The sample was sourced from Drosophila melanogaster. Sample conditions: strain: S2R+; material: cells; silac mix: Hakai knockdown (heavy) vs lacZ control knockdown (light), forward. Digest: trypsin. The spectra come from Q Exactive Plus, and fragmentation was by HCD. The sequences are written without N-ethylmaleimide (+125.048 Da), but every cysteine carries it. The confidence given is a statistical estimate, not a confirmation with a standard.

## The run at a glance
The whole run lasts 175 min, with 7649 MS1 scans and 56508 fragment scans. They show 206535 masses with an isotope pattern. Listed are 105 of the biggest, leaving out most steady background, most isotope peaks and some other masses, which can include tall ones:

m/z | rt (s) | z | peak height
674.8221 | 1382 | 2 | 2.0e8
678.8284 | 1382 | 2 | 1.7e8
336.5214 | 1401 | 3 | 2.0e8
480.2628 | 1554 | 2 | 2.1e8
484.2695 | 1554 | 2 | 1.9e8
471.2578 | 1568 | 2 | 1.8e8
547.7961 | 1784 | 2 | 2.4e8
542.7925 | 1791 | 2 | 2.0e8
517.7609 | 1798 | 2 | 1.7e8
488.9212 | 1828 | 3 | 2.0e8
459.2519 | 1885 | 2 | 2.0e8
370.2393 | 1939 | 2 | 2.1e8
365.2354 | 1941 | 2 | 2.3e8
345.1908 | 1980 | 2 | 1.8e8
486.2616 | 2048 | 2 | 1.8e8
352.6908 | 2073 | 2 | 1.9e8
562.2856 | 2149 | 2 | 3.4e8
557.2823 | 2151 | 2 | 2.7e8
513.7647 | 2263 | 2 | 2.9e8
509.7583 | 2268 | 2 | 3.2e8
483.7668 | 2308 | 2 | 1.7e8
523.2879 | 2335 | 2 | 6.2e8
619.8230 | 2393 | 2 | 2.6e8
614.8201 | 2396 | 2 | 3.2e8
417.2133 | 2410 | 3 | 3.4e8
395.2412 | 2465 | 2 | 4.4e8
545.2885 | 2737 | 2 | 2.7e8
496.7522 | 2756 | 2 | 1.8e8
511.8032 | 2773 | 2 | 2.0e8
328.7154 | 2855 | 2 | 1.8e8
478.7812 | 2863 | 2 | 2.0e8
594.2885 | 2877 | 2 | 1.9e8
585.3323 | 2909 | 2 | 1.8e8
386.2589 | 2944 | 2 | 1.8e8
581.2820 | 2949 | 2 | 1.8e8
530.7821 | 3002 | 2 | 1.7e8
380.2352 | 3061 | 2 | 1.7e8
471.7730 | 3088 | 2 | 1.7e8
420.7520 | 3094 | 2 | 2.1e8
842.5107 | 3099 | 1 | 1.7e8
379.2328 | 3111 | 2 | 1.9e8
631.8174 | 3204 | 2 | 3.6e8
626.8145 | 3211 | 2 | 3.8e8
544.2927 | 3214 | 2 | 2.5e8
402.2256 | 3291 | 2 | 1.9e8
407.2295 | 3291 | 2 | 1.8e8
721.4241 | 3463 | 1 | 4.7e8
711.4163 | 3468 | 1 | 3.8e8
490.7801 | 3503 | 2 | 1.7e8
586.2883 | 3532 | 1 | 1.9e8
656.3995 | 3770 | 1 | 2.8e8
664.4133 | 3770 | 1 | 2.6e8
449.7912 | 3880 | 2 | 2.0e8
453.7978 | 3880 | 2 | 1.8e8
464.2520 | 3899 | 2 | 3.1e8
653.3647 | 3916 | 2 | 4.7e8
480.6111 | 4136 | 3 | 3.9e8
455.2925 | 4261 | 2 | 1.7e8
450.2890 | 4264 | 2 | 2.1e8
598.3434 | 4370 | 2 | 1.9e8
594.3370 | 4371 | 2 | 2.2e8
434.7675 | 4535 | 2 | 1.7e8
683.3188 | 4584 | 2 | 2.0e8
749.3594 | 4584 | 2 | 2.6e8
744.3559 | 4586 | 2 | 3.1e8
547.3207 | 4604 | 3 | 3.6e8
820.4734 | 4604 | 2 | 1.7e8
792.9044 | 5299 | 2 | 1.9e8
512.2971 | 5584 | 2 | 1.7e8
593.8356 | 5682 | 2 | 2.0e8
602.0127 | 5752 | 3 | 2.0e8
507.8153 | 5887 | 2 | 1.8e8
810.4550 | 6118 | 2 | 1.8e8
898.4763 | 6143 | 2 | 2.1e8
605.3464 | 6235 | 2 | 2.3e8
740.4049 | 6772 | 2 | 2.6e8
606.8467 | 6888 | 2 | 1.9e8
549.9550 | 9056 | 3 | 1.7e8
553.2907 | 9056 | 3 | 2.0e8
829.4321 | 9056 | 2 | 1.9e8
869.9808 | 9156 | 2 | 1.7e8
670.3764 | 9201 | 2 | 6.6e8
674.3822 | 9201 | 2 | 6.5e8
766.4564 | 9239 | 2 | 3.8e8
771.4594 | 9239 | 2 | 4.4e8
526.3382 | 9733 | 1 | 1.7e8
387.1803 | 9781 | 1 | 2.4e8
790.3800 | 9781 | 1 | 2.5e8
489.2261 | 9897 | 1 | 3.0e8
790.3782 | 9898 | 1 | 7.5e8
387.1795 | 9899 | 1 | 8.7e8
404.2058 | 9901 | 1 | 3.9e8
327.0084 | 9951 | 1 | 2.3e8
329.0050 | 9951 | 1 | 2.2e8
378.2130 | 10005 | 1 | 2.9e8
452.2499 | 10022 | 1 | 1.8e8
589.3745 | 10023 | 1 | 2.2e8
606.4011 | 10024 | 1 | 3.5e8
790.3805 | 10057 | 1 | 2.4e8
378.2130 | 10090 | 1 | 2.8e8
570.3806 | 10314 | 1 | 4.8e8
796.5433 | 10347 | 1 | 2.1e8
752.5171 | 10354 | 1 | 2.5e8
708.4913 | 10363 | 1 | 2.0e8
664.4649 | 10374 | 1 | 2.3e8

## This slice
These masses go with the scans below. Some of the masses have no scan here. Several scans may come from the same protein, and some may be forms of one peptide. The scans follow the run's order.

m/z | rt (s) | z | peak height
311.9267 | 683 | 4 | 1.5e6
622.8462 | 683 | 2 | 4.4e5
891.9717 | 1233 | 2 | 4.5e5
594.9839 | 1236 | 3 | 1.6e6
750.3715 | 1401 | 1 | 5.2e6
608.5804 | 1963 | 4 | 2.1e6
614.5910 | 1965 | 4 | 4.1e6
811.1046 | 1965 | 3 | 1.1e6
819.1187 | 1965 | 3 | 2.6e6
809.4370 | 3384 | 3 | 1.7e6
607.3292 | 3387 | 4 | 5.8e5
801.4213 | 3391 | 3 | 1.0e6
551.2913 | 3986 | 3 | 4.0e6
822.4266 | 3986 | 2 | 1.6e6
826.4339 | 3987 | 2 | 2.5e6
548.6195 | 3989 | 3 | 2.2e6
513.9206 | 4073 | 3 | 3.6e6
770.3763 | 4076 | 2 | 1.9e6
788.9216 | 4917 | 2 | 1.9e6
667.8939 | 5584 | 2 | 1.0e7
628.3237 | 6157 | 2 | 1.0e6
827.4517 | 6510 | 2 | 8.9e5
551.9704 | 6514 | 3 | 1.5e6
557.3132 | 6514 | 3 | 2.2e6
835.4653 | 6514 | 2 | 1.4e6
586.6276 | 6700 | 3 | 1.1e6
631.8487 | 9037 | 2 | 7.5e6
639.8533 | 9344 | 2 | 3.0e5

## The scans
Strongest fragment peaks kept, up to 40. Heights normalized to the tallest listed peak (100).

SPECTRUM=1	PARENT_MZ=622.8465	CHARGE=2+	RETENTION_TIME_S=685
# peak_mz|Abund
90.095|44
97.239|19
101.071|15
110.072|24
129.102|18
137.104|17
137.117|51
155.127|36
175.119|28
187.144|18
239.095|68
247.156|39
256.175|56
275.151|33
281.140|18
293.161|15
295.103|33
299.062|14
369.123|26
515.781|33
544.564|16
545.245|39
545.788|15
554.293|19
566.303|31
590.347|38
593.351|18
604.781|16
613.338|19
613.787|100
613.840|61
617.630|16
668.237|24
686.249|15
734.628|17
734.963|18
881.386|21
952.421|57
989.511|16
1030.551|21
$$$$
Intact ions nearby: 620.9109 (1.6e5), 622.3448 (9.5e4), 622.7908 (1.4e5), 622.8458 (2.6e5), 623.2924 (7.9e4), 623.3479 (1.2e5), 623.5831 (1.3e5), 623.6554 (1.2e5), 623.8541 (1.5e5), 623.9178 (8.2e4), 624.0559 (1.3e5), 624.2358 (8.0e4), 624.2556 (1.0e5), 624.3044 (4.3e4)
Explained peaks:
* 155.127 = y1 +K(+8.01)
* 256.175 = y2 +T
* 593.351 = y5 +THV
* 1030.551 = y9
* 515.781 = y9(2+)
* 566.303 = y10(2+) +T
* 989.511 = b9
* 545.788 = b10(2+) +T
* 137.117 = y1-H2O
* 187.144 = a2
* 613.840 = precursor-H2O(2+)
* 110.072 = immonium H
Assignment: LTSNHVTHVTK(+8.01)
Conf.: firm, 99%

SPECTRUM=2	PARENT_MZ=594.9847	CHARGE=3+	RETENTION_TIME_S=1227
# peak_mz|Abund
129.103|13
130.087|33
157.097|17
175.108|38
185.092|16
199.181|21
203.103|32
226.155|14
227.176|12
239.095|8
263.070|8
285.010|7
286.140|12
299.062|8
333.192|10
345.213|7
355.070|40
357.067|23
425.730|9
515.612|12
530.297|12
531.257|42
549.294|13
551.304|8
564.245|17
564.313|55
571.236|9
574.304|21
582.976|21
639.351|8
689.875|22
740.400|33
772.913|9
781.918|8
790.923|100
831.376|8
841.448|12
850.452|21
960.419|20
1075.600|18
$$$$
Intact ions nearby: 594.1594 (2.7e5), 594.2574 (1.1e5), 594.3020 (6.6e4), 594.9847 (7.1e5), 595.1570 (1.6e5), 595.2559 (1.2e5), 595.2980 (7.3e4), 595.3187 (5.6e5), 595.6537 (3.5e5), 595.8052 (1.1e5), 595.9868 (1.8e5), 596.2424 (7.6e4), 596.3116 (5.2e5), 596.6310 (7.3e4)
Explained peaks:
* 175.108 = y3(2+) +TTK
* 551.304 = y5 +TT
* 850.452 = y8 +PTT
* 425.730 = y8(2+)
* 1075.600 = y10 +PK
* 639.351 = y12(2+) +TT
* 689.875 = y13(2+) +T
* 740.400 = y14(2+) +T
* 790.923 = y15(2+) +T
* 841.448 = y16(2+) +T
* 203.103 = b2 +TT
* 129.103 = y1-H2O
* 130.087 = y1-NH3
* 781.918 = y15-H2O(2+)
* 185.092 = b2-H2O
* 286.140 = b3-H2O
* 226.155 = internal PK
Assignment: TTTTTTTPKPTTTTTTK
Conf.: firm, 99%

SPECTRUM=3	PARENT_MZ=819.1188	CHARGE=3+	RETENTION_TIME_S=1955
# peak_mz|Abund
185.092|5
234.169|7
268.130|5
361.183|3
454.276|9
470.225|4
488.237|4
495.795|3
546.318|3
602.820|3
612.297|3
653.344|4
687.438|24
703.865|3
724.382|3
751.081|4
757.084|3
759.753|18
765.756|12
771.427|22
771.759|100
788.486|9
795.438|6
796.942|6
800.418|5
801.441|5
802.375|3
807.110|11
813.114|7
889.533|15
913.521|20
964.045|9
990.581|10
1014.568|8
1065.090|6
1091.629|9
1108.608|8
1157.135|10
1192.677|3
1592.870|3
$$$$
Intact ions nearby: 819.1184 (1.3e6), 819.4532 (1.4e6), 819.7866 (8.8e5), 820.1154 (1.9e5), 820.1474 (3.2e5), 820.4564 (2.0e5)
Explained peaks:
* 454.276 = y4
* 687.438 = y6 +PK(+8.01)
* 788.486 = y7 +T
* 889.533 = y8 +T
* 990.581 = y9 +T
* 495.795 = y9(2+)
* 1091.629 = y10 +T
* 546.318 = y10(2+)
* 1192.677 = y11 +T
* 1592.870 = y15
* 796.942 = y15(2+)
* 913.521 = y17(2+) +PK(+8.01)
* 964.045 = y18(2+) +T
* 1014.568 = y19(2+) +T
* 1065.090 = y20(2+) +T
* 1108.608 = y21(2+) +S
* 1157.135 = y22(2+) +P
* 771.759 = y22(3+)
* 795.438 = y23(3+) +A
* 612.297 = b7-H2O
* 724.382 = b15-H2O(2+)
* 813.114 = precursor-H2O(3+)
* 185.092 = internal PS
* 234.169 = internal PK(+8.01)
* 488.237 = internal PSTTT
Assignment: AAPSTTTPK(+8.01)PTTTTTTTTPK(+8.01)PTTK(+8.01)
Conf.: firm, 99%

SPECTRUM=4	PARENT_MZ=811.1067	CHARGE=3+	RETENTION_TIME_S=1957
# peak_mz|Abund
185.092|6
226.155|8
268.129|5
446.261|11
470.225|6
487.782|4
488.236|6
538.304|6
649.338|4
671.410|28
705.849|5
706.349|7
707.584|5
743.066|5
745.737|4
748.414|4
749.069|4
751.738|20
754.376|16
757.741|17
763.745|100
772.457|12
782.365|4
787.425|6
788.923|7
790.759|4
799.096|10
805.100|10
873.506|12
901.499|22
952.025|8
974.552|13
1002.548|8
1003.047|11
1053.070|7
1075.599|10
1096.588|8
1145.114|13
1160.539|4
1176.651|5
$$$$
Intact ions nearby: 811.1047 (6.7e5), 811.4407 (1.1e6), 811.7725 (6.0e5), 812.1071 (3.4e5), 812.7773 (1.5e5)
Relative to scan 3, the neutral mass is about 24.04 Da lighter. Moved by the same mass, divided by the ion's charge: scan 3's y17(2+) to 901.499, y18(2+) to 952.025, y19(2+) to 1002.548, y20(2+) to 1053.070, y21(2+) to 1096.588.
Explained peaks:
* 446.261 = y4
* 671.410 = y6 +PK
* 772.457 = y7 +T
* 873.506 = y8 +T
* 974.552 = y9 +T
* 487.782 = y9(2+)
* 1075.599 = y10 +T
* 538.304 = y10(2+)
* 1176.651 = y11 +T
* 788.923 = y15(2+)
* 901.499 = y17(2+) +PK
* 952.025 = y18(2+) +T
* 1002.548 = y19(2+) +T
* 1053.070 = y20(2+) +T
* 1096.588 = y21(2+) +S
* 1145.114 = y22(2+) +P
* 763.745 = y22(3+)
* 787.425 = y23(3+) +A
* 805.100 = precursor-H2O(3+)
* 185.092 = internal PS
* 226.155 = internal PK
* 488.236 = internal PSTTT
* 1003.047 = y19(2+) 13C
Assignment: AAPSTTTPKPTTTTTTTTPKPTTK
Conf.: firm, 99%

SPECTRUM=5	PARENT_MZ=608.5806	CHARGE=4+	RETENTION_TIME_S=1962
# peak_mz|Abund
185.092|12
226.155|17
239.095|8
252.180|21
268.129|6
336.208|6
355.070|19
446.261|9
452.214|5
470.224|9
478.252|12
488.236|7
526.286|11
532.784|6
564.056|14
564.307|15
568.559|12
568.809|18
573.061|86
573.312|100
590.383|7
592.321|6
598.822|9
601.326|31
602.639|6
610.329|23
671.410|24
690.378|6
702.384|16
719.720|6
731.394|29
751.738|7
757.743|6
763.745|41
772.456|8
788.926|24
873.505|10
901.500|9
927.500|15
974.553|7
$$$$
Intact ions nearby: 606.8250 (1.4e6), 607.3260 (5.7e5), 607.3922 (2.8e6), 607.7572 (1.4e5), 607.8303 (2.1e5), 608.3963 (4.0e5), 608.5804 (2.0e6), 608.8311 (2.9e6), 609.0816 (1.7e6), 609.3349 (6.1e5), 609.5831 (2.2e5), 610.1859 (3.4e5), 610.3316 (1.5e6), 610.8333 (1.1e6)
Same neutral mass as scan 4, in a different charge state and at about the same time. Shared peaks include that scan's y4, y6, y7, y8, y9, y15(2+), y17(2+) and y22(3+).
Explained peaks:
* 446.261 = y4
* 671.410 = y6 +PK
* 336.208 = y6(2+)
* 772.456 = y7 +T
* 873.505 = y8 +T
* 974.553 = y9 +T
* 788.926 = y15(2+)
* 526.286 = y15(3+)
* 901.500 = y17(2+) +PK
* 702.384 = y20(3+) +TTT
* 731.394 = y21(3+) +S
* 763.745 = y22(3+) +P
* 573.061 = y22(4+)
* 488.236 = internal PSTTT
* 573.312 = y22(4+) 13C
Assignment: AAPSTTTPKPTTTTTTTTPKPTTK
Conf.: good, 90%

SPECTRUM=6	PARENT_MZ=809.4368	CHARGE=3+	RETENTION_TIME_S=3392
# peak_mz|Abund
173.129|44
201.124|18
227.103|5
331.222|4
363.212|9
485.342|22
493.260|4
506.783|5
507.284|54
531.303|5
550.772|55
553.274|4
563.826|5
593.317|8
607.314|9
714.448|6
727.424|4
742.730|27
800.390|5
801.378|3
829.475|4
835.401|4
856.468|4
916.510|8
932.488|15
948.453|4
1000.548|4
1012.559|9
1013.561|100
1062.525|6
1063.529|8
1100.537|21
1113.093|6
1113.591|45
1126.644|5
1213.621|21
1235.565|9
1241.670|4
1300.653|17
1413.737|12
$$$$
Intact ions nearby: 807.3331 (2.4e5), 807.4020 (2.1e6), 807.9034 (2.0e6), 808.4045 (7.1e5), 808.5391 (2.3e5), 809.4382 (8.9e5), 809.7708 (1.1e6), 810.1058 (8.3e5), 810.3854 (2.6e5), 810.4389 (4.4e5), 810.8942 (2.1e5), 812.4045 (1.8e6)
Explained peaks:
* 485.342 = y4
* 714.448 = y6 +TQ
* 829.475 = y7 +D
* 916.510 = y8 +S
* 1013.561 = y9 +P
* 507.284 = y9(2+)
* 1126.644 = y10 +I
* 563.826 = y10(2+)
* 1241.670 = y11 +D
* 932.488 = y17(2+)
* 1000.548 = y18(2+) +K(+8.01)
* 1113.591 = y20(2+) +PE
* 742.730 = y20(3+)
* 201.124 = b2 +TV
* 593.317 = b11(2+)
* 1300.653 = b12 +D
* 1413.737 = b13 +I
* 173.129 = a2
* 227.103 = internal PE
* 331.222 = internal PPK(+8.01)
* 363.212 = internal PEK(+8.01)
* 531.303 = internal PEK(+8.01)PA
Assignment: TVPEK(+8.01)PAPVEEDIPSDTQPPK(+8.01)K(+8.01)
Conf.: good, 90%

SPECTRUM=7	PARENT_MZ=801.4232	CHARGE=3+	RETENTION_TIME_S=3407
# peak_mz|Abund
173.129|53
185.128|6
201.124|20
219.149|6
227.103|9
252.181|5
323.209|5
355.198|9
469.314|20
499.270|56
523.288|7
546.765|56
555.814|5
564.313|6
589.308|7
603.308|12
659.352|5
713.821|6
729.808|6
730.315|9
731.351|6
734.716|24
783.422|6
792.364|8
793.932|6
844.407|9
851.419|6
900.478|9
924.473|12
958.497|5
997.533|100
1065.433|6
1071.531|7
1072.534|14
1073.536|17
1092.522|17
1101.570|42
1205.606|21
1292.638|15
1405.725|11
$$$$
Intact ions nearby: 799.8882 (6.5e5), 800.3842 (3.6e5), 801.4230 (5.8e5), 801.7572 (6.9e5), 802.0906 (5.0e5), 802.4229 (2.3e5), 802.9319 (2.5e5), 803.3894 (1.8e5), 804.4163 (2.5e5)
Against scan 6, this peptide measures about 24.04 Da lighter. The peaks in common include that scan's b2. Moved by the same mass, divided by the ion's charge: that scan's y20(2+) to 1101.570, y20(3+) to 734.716.
Explained peaks:
* 469.314 = y4
* 900.478 = y8
* 997.533 = y9 +P
* 499.270 = y9(2+)
* 555.814 = y10(2+) +I
* 924.473 = y17(2+)
* 1101.570 = y20(2+) +PEK
* 734.716 = y20(3+)
* 201.124 = b2 +TV
* 589.308 = b11(2+)
* 1292.638 = b12 +D
* 1405.725 = b13 +I
* 844.407 = b16-NH3(2+)
* 173.129 = a2
* 227.103 = internal PE
* 323.209 = internal PPK
* 355.198 = internal PEK
* 523.288 = internal PEKPA
Assignment: TVPEKPAPVEEDIPSDTQPPKK
Conf.: good, 90%

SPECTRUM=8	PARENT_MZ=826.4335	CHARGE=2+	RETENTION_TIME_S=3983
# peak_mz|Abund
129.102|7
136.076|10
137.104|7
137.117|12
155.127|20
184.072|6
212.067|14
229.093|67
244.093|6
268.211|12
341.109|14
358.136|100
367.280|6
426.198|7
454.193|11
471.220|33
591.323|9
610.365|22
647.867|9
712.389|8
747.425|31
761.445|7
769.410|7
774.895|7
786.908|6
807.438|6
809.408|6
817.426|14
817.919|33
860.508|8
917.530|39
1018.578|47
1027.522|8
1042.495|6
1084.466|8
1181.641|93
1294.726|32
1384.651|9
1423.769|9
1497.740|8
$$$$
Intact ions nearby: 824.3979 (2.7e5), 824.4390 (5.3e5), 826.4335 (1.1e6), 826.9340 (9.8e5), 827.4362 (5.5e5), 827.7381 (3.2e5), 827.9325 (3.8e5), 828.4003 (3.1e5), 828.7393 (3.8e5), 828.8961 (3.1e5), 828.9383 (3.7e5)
Explained peaks:
* 155.127 = y1 +K(+8.01)
* 268.211 = y2 +I
* 367.280 = y3 +V
* 610.365 = y6 +GGE
* 747.425 = y7 +H
* 860.508 = y8 +I
* 917.530 = y9 +G
* 1018.578 = y10 +T
* 1181.641 = y11 +Y
* 591.323 = y11(2+)
* 1294.726 = y12 +I
* 647.867 = y12(2+)
* 1423.769 = y13 +E
* 712.389 = y13(2+)
* 769.410 = y14(2+) +N
* 229.093 = b2 +NN
* 358.136 = b3 +E
* 471.220 = b4 +I
* 1042.495 = b9
* 1384.651 = b13
* 1497.740 = b14 +I
* 137.117 = y1-H2O
* 212.067 = b2-NH3
* 341.109 = b3-NH3
* 454.193 = b4-NH3
* 817.426 = precursor-H2O(2+)
* 817.919 = precursor-NH3(2+)
* 244.093 = internal NE
* 136.076 = immonium Y
Assignment: NNEIYTGIHGGEVIK(+8.01)
Conf.: firm, 99%

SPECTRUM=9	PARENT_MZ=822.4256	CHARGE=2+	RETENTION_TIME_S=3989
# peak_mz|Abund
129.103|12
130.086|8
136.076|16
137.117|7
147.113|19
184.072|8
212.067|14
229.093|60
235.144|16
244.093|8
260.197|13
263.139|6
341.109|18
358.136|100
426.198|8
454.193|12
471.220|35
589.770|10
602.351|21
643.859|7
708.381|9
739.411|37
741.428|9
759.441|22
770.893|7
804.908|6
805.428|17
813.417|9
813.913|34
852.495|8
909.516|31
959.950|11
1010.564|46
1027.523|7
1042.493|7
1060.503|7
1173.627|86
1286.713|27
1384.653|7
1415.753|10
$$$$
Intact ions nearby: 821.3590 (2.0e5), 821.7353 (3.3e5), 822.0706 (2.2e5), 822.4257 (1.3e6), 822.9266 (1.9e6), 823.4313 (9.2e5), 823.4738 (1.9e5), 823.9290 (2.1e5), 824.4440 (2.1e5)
Relative to scan 8, this peptide measures about 8.02 Da lighter. Recurring here: that scan's b2, b3, b4, b9 and b13. Shifted by that mass: that scan's y1 to 147.113, y2 to 260.197, y6 to 602.351, y7 to 739.411, y8 to 852.495.
Explained peaks:
* 147.113 = y1 +K
* 260.197 = y2 +I
* 602.351 = y6
* 739.411 = y7 +H
* 852.495 = y8 +I
* 909.516 = y9 +G
* 1010.564 = y10 +T
* 1173.627 = y11 +Y
* 1286.713 = y12 +I
* 643.859 = y12(2+)
* 1415.753 = y13 +E
* 708.381 = y13(2+)
* 229.093 = b2 +NN
* 358.136 = b3 +E
* 471.220 = b4 +I
* 1042.493 = b9
* 1384.653 = b13
* 129.103 = y1-H2O
* 130.086 = y1-NH3
* 212.067 = b2-NH3
* 341.109 = b3-NH3
* 454.193 = b4-NH3
* 813.417 = precursor-H2O(2+)
* 813.913 = precursor-NH3(2+)
* 244.093 = internal NE
* 136.076 = immonium Y
Assignment: NNEIYTGIHGGEVIK
Conf.: firm, 99%

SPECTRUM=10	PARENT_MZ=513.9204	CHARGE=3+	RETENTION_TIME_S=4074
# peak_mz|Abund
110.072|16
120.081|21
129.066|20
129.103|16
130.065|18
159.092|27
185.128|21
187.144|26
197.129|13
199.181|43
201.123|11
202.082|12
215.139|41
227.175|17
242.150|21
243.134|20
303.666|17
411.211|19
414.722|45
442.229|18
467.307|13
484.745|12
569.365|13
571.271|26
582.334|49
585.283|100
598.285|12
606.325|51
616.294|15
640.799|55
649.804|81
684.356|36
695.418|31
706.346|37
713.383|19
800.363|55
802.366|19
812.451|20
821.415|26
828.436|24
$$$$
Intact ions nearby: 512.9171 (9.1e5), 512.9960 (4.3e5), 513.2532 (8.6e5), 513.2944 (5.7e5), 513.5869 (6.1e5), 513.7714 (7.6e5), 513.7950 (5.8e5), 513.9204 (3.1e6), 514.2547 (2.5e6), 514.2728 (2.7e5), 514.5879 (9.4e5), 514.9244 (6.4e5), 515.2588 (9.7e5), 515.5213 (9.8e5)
Explained peaks:
* 185.128 = y1 +R(+10.01)
* 442.229 = y4 +GAE
* 571.271 = y5 +E
* 684.356 = y6 +L
* 821.415 = y7 +H
* 411.211 = y7(2+)
* 484.745 = y8(2+) +F
* 585.283 = y10(2+) +SN
* 649.804 = y11(2+) +E
* 706.346 = y12(2+) +L
* 129.066 = b2 +GA
* 242.150 = b3 +L
* 640.799 = y11-H2O(2+)
* 202.082 = internal SN
* 215.139 = internal LE-CO
* 243.134 = internal LE
* 110.072 = immonium H
* 120.081 = immonium F
Assignment: GALESNFHLEGAER(+10.01)
Conf.: firm, 99%

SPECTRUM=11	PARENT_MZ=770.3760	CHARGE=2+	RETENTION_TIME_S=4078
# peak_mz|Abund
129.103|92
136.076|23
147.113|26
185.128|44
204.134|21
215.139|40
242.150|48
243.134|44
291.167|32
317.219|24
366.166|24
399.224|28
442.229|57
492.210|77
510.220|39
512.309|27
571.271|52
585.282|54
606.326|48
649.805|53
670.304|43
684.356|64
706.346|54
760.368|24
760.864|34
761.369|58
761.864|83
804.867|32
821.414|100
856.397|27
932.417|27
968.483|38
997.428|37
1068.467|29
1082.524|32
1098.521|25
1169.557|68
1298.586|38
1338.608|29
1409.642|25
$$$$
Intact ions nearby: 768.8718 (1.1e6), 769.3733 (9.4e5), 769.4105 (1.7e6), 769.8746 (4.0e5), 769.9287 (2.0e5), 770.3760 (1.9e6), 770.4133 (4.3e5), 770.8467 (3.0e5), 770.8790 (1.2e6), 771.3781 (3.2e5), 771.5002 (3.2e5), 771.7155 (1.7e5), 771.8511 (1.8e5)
The same neutral mass as scan 10, in a different charge state and at about the same time. Shared peaks include scan 10's y1, y4, y5, y6, y7, y10(2+), y11(2+) and y12(2+).
Explained peaks:
* 185.128 = y1 +R(+10.01)
* 442.229 = y4 +GAE
* 571.271 = y5 +E
* 684.356 = y6 +L
* 821.414 = y7 +H
* 968.483 = y8 +F
* 1082.524 = y9 +N
* 1169.557 = y10 +S
* 585.282 = y10(2+)
* 649.805 = y11(2+) +E
* 706.346 = y12(2+) +L
* 242.150 = b3 +GAL
* 856.397 = b8
* 1098.521 = b10 +LE
* 1338.608 = b13-NH3
* 761.369 = precursor-H2O(2+)
* 761.864 = precursor-NH3(2+)
* 215.139 = internal LE-CO
* 243.134 = internal LE
Assignment: GALESNFHLEGAER(+10.01)
Conf.: firm, 99%

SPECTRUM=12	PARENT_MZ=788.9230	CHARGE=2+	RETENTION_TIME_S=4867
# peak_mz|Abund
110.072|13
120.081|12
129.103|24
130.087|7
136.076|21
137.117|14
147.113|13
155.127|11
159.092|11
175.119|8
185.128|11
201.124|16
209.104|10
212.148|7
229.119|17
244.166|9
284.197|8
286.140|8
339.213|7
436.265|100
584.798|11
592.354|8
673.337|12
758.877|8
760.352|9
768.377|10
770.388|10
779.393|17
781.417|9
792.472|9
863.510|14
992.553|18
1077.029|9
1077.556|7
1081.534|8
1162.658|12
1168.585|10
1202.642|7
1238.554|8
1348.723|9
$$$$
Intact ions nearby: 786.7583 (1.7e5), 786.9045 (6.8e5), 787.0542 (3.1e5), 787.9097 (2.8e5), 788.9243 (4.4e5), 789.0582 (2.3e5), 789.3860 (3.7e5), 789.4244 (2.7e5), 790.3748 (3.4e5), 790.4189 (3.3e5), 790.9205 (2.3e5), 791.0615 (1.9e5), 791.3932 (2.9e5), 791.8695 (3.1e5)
Explained peaks:
* 155.127 = y1 +K(+8.01)
* 339.213 = y3 +PS
* 436.265 = y4 +P
* 592.354 = y6 +GV
* 792.472 = y8 +SI
* 863.510 = y9 +A
* 992.553 = y10 +E
* 1162.658 = y12 +GL
* 1348.723 = y14 +GE
* 229.119 = b2 +VE
* 286.140 = b3 +G
* 137.117 = y1-H2O
* 201.124 = a2
Assignment: VEGEGLEASIGVPPSK(+8.01)
Conf.: firm, 99%

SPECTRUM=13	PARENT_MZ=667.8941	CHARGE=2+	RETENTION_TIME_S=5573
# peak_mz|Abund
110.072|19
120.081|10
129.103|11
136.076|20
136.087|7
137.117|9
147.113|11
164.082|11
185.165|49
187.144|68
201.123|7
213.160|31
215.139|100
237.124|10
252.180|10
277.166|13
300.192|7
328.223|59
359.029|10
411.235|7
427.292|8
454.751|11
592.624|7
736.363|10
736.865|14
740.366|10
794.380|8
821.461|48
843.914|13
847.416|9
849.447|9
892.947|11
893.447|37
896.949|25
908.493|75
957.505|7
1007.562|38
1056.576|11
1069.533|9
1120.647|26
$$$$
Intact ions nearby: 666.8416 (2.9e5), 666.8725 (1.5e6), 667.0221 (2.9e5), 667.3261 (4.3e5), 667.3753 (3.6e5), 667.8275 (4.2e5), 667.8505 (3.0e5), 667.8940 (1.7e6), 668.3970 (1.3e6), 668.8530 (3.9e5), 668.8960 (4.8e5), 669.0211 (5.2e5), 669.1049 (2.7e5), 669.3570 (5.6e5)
Explained peaks:
* 821.461 = y8
* 411.235 = y8(2+)
* 908.493 = y9 +S
* 454.751 = y9(2+)
* 1007.562 = y10 +V
* 1120.647 = y11 +L
* 215.139 = b2 +TL
* 328.223 = b3 +L
* 427.292 = b4 +V
* 137.117 = y1-H2O
* 187.144 = a2
* 185.165 = internal LV-CO
* 213.160 = internal LV
* 300.192 = internal LVS
Assignment: TLLVSPAQELAGK(+8.01)
Conf.: fair, 80%
Alternative assignments: other (speculative, 20%)

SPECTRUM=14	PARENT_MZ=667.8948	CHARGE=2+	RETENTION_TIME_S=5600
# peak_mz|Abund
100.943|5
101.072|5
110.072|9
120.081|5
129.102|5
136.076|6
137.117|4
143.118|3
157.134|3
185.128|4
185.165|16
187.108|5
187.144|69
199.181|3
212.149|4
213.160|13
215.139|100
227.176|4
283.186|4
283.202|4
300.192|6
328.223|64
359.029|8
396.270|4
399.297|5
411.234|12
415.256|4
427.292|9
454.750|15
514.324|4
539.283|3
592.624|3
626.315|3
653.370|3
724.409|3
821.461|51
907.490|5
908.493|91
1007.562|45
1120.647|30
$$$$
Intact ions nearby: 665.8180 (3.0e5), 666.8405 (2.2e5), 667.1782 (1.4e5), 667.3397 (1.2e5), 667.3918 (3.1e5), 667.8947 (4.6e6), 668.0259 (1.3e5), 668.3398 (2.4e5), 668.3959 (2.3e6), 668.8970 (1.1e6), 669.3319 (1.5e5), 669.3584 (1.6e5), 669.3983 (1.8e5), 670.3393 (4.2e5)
Explained peaks:
* 212.149 = y2 +GK(+8.01)
* 283.186 = y3 +A
* 396.270 = y4 +L
* 653.370 = y6 +QE
* 724.409 = y7 +A
* 821.461 = y8 +P
* 411.234 = y8(2+)
* 908.493 = y9 +S
* 454.750 = y9(2+)
* 1007.562 = y10 +V
* 1120.647 = y11 +L
* 215.139 = b2 +TL
* 328.223 = b3 +L
* 427.292 = b4 +V
* 514.324 = b5 +S
* 137.117 = y1-H2O
* 187.144 = a2
* 399.297 = a4
* 157.134 = internal LA-CO
* 185.128 = internal LA
* 185.165 = internal LV-CO
* 187.108 = internal VS
* 199.181 = internal LL-CO
* 213.160 = internal LV
* 227.176 = internal LL
* 300.192 = internal LVS
* 539.283 = internal PAQEL
* 101.072 = immonium Q
Assignment: TLLVSPAQELAGK(+8.01)
Conf.: firm, 99%

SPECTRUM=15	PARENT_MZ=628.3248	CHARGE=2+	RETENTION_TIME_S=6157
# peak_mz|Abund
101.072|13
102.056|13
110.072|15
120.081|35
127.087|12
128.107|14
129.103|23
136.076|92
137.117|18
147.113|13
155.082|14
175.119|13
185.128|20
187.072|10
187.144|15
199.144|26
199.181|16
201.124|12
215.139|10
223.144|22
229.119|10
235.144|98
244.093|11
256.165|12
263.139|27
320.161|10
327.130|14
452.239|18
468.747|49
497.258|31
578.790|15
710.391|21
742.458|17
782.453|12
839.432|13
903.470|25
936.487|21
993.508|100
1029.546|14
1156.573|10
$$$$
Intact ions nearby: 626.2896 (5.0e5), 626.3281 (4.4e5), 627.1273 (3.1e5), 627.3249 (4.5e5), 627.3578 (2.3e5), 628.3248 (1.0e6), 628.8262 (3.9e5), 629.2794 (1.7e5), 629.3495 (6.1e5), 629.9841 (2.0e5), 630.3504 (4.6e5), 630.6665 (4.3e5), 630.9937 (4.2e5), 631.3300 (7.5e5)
Explained peaks:
* 185.128 = y1 +R(+10.01)
* 256.165 = y2 +A
* 710.391 = y5 +CLI
* 839.432 = y6 +E
* 936.487 = y7 +P
* 468.747 = y7(2+)
* 993.508 = y8 +G
* 497.258 = y8(2+)
* 1156.573 = y9 +Y
* 578.790 = y9(2+)
* 263.139 = b2 +VY
* 320.161 = b3 +G
* 235.144 = a2
* 127.087 = internal GP-CO
* 155.082 = internal GP
* 102.056 = immonium E
* 136.076 = immonium Y
Assignment: VYGPECLIAR(+10.01)
Conf.: firm, 99%

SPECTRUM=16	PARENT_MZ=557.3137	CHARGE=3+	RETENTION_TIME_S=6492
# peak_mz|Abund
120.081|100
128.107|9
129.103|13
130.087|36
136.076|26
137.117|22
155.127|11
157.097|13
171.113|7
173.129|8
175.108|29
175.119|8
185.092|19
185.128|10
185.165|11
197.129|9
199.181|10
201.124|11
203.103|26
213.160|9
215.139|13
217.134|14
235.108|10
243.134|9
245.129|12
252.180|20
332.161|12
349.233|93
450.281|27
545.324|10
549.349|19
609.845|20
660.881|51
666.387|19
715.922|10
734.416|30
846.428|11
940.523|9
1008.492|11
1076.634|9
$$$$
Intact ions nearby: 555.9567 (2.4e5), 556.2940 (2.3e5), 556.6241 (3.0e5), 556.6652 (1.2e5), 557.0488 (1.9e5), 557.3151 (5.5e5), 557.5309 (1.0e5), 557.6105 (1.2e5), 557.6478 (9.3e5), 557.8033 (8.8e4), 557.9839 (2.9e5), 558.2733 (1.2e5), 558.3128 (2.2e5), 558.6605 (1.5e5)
Explained peaks:
* 155.127 = y1 +K(+8.01)
* 252.180 = y2 +P
* 349.233 = y3 +P
* 175.119 = y3(2+)
* 450.281 = y4 +T
* 549.349 = y5 +V
* 940.523 = y8 +DYI
* 1076.634 = y9 +K(+8.01)
* 660.881 = y11(2+) +PF
* 734.416 = y12(2+) +F
* 203.103 = b2 +TT
* 1008.492 = b8
* 137.117 = y1-H2O
* 217.134 = y4-NH3(2+)
* 185.092 = b2-H2O
* 332.161 = b3-H2O
* 175.108 = a2
* 173.129 = internal VT-CO
* 185.165 = internal IV-CO
* 201.124 = internal VT
* 213.160 = internal IV
* 245.129 = internal FP
* 120.081 = immonium F
* 136.076 = immonium Y
Assignment: TTFPFK(+8.01)DYIVTPPK(+8.01)
Conf.: firm, 99%

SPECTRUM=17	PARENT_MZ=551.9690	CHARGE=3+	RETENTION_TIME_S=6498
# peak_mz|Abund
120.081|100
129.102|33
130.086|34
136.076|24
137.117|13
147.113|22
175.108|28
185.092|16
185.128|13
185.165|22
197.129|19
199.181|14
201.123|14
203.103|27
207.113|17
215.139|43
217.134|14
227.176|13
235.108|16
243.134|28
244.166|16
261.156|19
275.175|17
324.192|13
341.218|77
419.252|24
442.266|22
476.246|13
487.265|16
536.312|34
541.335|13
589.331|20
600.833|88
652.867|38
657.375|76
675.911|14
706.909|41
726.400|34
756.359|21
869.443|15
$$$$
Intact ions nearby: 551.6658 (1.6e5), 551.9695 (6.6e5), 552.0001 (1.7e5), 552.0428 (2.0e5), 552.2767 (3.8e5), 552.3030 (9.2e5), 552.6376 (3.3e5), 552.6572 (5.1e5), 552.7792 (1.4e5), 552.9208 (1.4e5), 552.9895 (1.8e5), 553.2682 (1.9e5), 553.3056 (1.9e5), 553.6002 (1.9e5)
Against scan 16, the neutral mass is about 16.03 Da lighter. The peaks in common include scan 16's b2. Moved by the same mass, divided by the ion's charge: that scan's y11(2+) to 652.867, y12(2+) to 726.400.
Explained peaks:
* 147.113 = y1 +K
* 244.166 = y2 +P
* 341.218 = y3 +P
* 442.266 = y4 +T
* 541.335 = y5 +V
* 652.867 = y11(2+)
* 726.400 = y12(2+) +F
* 203.103 = b2 +TT
* 129.102 = y1-H2O
* 130.086 = y1-NH3
* 324.192 = y3-NH3
* 185.092 = b2-H2O
* 175.108 = a2
* 201.123 = internal VT
* 120.081 = immonium F
* 136.076 = immonium Y
Assignment: TTFPFKDYIVTPPK
Conf.: firm, 99%

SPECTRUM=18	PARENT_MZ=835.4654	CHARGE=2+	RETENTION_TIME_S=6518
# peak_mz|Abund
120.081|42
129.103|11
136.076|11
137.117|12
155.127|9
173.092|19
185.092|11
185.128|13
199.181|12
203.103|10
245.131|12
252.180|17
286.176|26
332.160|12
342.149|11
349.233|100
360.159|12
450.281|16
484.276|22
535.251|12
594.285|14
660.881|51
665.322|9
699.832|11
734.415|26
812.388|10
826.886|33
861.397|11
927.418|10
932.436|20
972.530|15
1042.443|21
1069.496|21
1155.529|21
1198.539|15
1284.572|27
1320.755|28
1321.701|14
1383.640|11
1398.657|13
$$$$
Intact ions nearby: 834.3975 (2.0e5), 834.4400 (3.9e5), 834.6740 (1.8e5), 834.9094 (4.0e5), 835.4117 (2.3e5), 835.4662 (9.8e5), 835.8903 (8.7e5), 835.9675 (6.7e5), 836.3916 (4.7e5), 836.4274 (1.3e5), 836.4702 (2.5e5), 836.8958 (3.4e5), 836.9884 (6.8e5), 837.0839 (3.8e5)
Same neutral mass as scan 16, in a different charge state and at about the same time. Shared peaks include that scan's b2, y1, y2, y3, y4, y11(2+) and y12(2+).
Explained peaks:
* 155.127 = y1 +K(+8.01)
* 252.180 = y2 +P
* 349.233 = y3 +P
* 450.281 = y4 +T
* 1320.755 = y11
* 660.881 = y11(2+)
* 734.415 = y12(2+) +F
* 203.103 = b2 +TT
* 1321.701 = b11
* 137.117 = y1-H2O
* 185.092 = b2-H2O
* 332.160 = b3-H2O
* 245.131 = internal FP
* 120.081 = immonium F
* 136.076 = immonium Y
Assignment: TTFPFK(+8.01)DYIVTPPK(+8.01)
Conf.: firm, 99%

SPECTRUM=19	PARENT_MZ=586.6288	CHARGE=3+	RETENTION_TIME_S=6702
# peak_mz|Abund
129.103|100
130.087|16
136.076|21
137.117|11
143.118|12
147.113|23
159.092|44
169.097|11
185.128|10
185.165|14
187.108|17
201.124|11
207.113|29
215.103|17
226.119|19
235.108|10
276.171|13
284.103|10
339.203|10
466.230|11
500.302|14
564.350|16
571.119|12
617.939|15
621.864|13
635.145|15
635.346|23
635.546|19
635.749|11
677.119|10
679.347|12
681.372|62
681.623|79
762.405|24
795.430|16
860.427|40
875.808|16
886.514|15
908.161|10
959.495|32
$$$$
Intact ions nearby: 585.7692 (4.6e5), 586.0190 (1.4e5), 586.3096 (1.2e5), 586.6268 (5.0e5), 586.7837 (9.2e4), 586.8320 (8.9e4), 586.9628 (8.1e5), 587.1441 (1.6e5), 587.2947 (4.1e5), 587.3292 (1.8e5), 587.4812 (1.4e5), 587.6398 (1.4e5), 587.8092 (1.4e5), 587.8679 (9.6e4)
Explained peaks:
* 147.113 = y1 +K
* 466.230 = y4 +GFD
* 860.427 = y8
* 959.495 = y9 +V
* 679.347 = y13(2+)
* 215.103 = b2 +VD
* 129.103 = y1-H2O
* 130.087 = y1-NH3
* 187.108 = a2
* 159.092 = immonium W
Assignment: VDWNGNIVGSLHGFDK
Conf.: good, 90%

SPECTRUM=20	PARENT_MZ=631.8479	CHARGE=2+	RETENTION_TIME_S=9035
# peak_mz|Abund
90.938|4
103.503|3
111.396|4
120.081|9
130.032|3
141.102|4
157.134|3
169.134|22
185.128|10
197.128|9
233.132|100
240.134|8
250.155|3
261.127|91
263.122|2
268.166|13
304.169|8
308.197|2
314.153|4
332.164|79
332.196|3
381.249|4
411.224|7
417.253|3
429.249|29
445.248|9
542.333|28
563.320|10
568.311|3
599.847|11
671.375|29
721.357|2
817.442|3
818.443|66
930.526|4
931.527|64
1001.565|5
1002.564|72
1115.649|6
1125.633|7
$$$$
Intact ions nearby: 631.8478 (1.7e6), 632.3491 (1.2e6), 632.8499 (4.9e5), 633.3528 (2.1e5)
Explained peaks:
* 185.128 = y1 +R(+10.01)
* 332.196 = y2 +F
* 429.249 = y3 +P
* 542.333 = y4 +L
* 671.375 = y5 +E
* 818.443 = y6 +F
* 931.527 = y7 +L
* 1002.564 = y8 +A
* 1115.649 = y9 +L
* 261.127 = b2 +M(+15.99)L
* 332.164 = b3 +A
* 445.248 = b4 +L
* 721.357 = b6 +FE
* 197.128 = b2-CH4SO
* 268.166 = b3-CH4SO
* 314.153 = b3-H2O
* 381.249 = b4-CH4SO
* 233.132 = a2
* 304.169 = a3
* 417.253 = a4
* 599.847 = precursor-CH4SO(2+)
* 120.081 = immonium F
Assignment: M(+15.99)LALFELPFR(+10.01)
Conf.: firm, 99%

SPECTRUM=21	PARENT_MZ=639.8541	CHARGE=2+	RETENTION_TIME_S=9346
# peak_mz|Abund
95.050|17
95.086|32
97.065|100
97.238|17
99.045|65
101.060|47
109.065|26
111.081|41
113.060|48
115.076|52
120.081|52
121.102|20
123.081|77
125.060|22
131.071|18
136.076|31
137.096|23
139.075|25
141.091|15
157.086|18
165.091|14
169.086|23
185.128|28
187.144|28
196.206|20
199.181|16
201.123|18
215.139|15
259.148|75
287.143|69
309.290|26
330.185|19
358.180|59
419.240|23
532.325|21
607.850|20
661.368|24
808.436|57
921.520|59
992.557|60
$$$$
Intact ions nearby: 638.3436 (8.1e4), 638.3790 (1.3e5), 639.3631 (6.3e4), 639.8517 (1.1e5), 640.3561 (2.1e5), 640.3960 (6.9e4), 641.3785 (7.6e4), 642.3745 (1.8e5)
Explained peaks:
* 419.240 = y3 +PFR
* 532.325 = y4 +L
* 661.368 = y5 +E
* 808.436 = y6 +F
* 921.520 = y7 +L
* 992.557 = y8 +A
* 287.143 = b2 +(+26.02)-M(+15.99)L
* 358.180 = b3 +A
* 259.148 = a2
* 330.185 = a3
* 607.850 = precursor-CH4SO(2+)
* 120.081 = immonium F
Assignment: (+26.02)-M(+15.99)LALFELPFR
Conf.: fair, 75%
Alternative assignments: other (speculative, 25%)

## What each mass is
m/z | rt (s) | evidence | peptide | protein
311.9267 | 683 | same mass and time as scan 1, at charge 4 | LTSNHVTHVTK(+8.01) | Hmu
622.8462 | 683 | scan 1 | LTSNHVTHVTK(+8.01) | Hmu
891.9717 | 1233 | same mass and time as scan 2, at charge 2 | TTTTTTTPKPTTTTTTK | Hmu
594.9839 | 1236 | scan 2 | TTTTTTTPKPTTTTTTK | Hmu
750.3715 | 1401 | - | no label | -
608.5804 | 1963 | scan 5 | AAPSTTTPKPTTTTTTTTPKPTTK | Hmu
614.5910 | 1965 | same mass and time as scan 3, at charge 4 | AAPSTTTPK(+8.01)PTTTTTTTTPK(+8.01)PTTK(+8.01) | Hmu
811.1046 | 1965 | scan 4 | AAPSTTTPKPTTTTTTTTPKPTTK | Hmu
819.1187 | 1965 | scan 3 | AAPSTTTPK(+8.01)PTTTTTTTTPK(+8.01)PTTK(+8.01) | Hmu
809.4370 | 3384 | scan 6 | TVPEK(+8.01)PAPVEEDIPSDTQPPK(+8.01)K(+8.01) | Hmu
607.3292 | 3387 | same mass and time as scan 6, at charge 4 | TVPEK(+8.01)PAPVEEDIPSDTQPPK(+8.01)K(+8.01) | Hmu
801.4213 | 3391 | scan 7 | TVPEKPAPVEEDIPSDTQPPKK | Hmu
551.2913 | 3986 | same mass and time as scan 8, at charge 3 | NNEIYTGIHGGEVIK(+8.01) | Hmu
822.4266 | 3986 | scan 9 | NNEIYTGIHGGEVIK | Hmu
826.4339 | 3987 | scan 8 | NNEIYTGIHGGEVIK(+8.01) | Hmu
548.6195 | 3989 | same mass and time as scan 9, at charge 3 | NNEIYTGIHGGEVIK | Hmu
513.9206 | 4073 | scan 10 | GALESNFHLEGAER(+10.01) | Hmu
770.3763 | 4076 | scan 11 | GALESNFHLEGAER(+10.01) | Hmu
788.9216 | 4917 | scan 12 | VEGEGLEASIGVPPSK(+8.01) | Hmu
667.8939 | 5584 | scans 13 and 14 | TLLVSPAQELAGK(+8.01) | Hmu
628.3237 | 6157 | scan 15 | VYGPECLIAR(+10.01) | Hmu
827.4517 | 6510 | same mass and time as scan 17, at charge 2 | TTFPFKDYIVTPPK | Hmu
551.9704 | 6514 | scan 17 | TTFPFKDYIVTPPK | Hmu
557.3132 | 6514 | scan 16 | TTFPFK(+8.01)DYIVTPPK(+8.01) | Hmu
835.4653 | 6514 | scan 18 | TTFPFK(+8.01)DYIVTPPK(+8.01) | Hmu
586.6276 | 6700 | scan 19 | VDWNGNIVGSLHGFDK | Hmu
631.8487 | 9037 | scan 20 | M(+15.99)LALFELPFR(+10.01) | Hmu
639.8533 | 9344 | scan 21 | (+26.02)-M(+15.99)LALFELPFR (uncertain) | Hmu, if the peptide is right

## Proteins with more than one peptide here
- Scans 1, 2, 3, 4, 5, 6, 7, 8, 9, 10, 11, 12, 14, 15, 16, 17, 18, 19 and 20: 12 peptides of Adipocyte plasma membrane-associated protein Hemomucin (Hmu, Q9VB46). These scans cover residues 31-44, 48-61, 67-102, 151-163, 317-326, 363-378, 423-438, 445-485 and 543-564 of its 579 residues. Scans 13 and 21 may belong here too.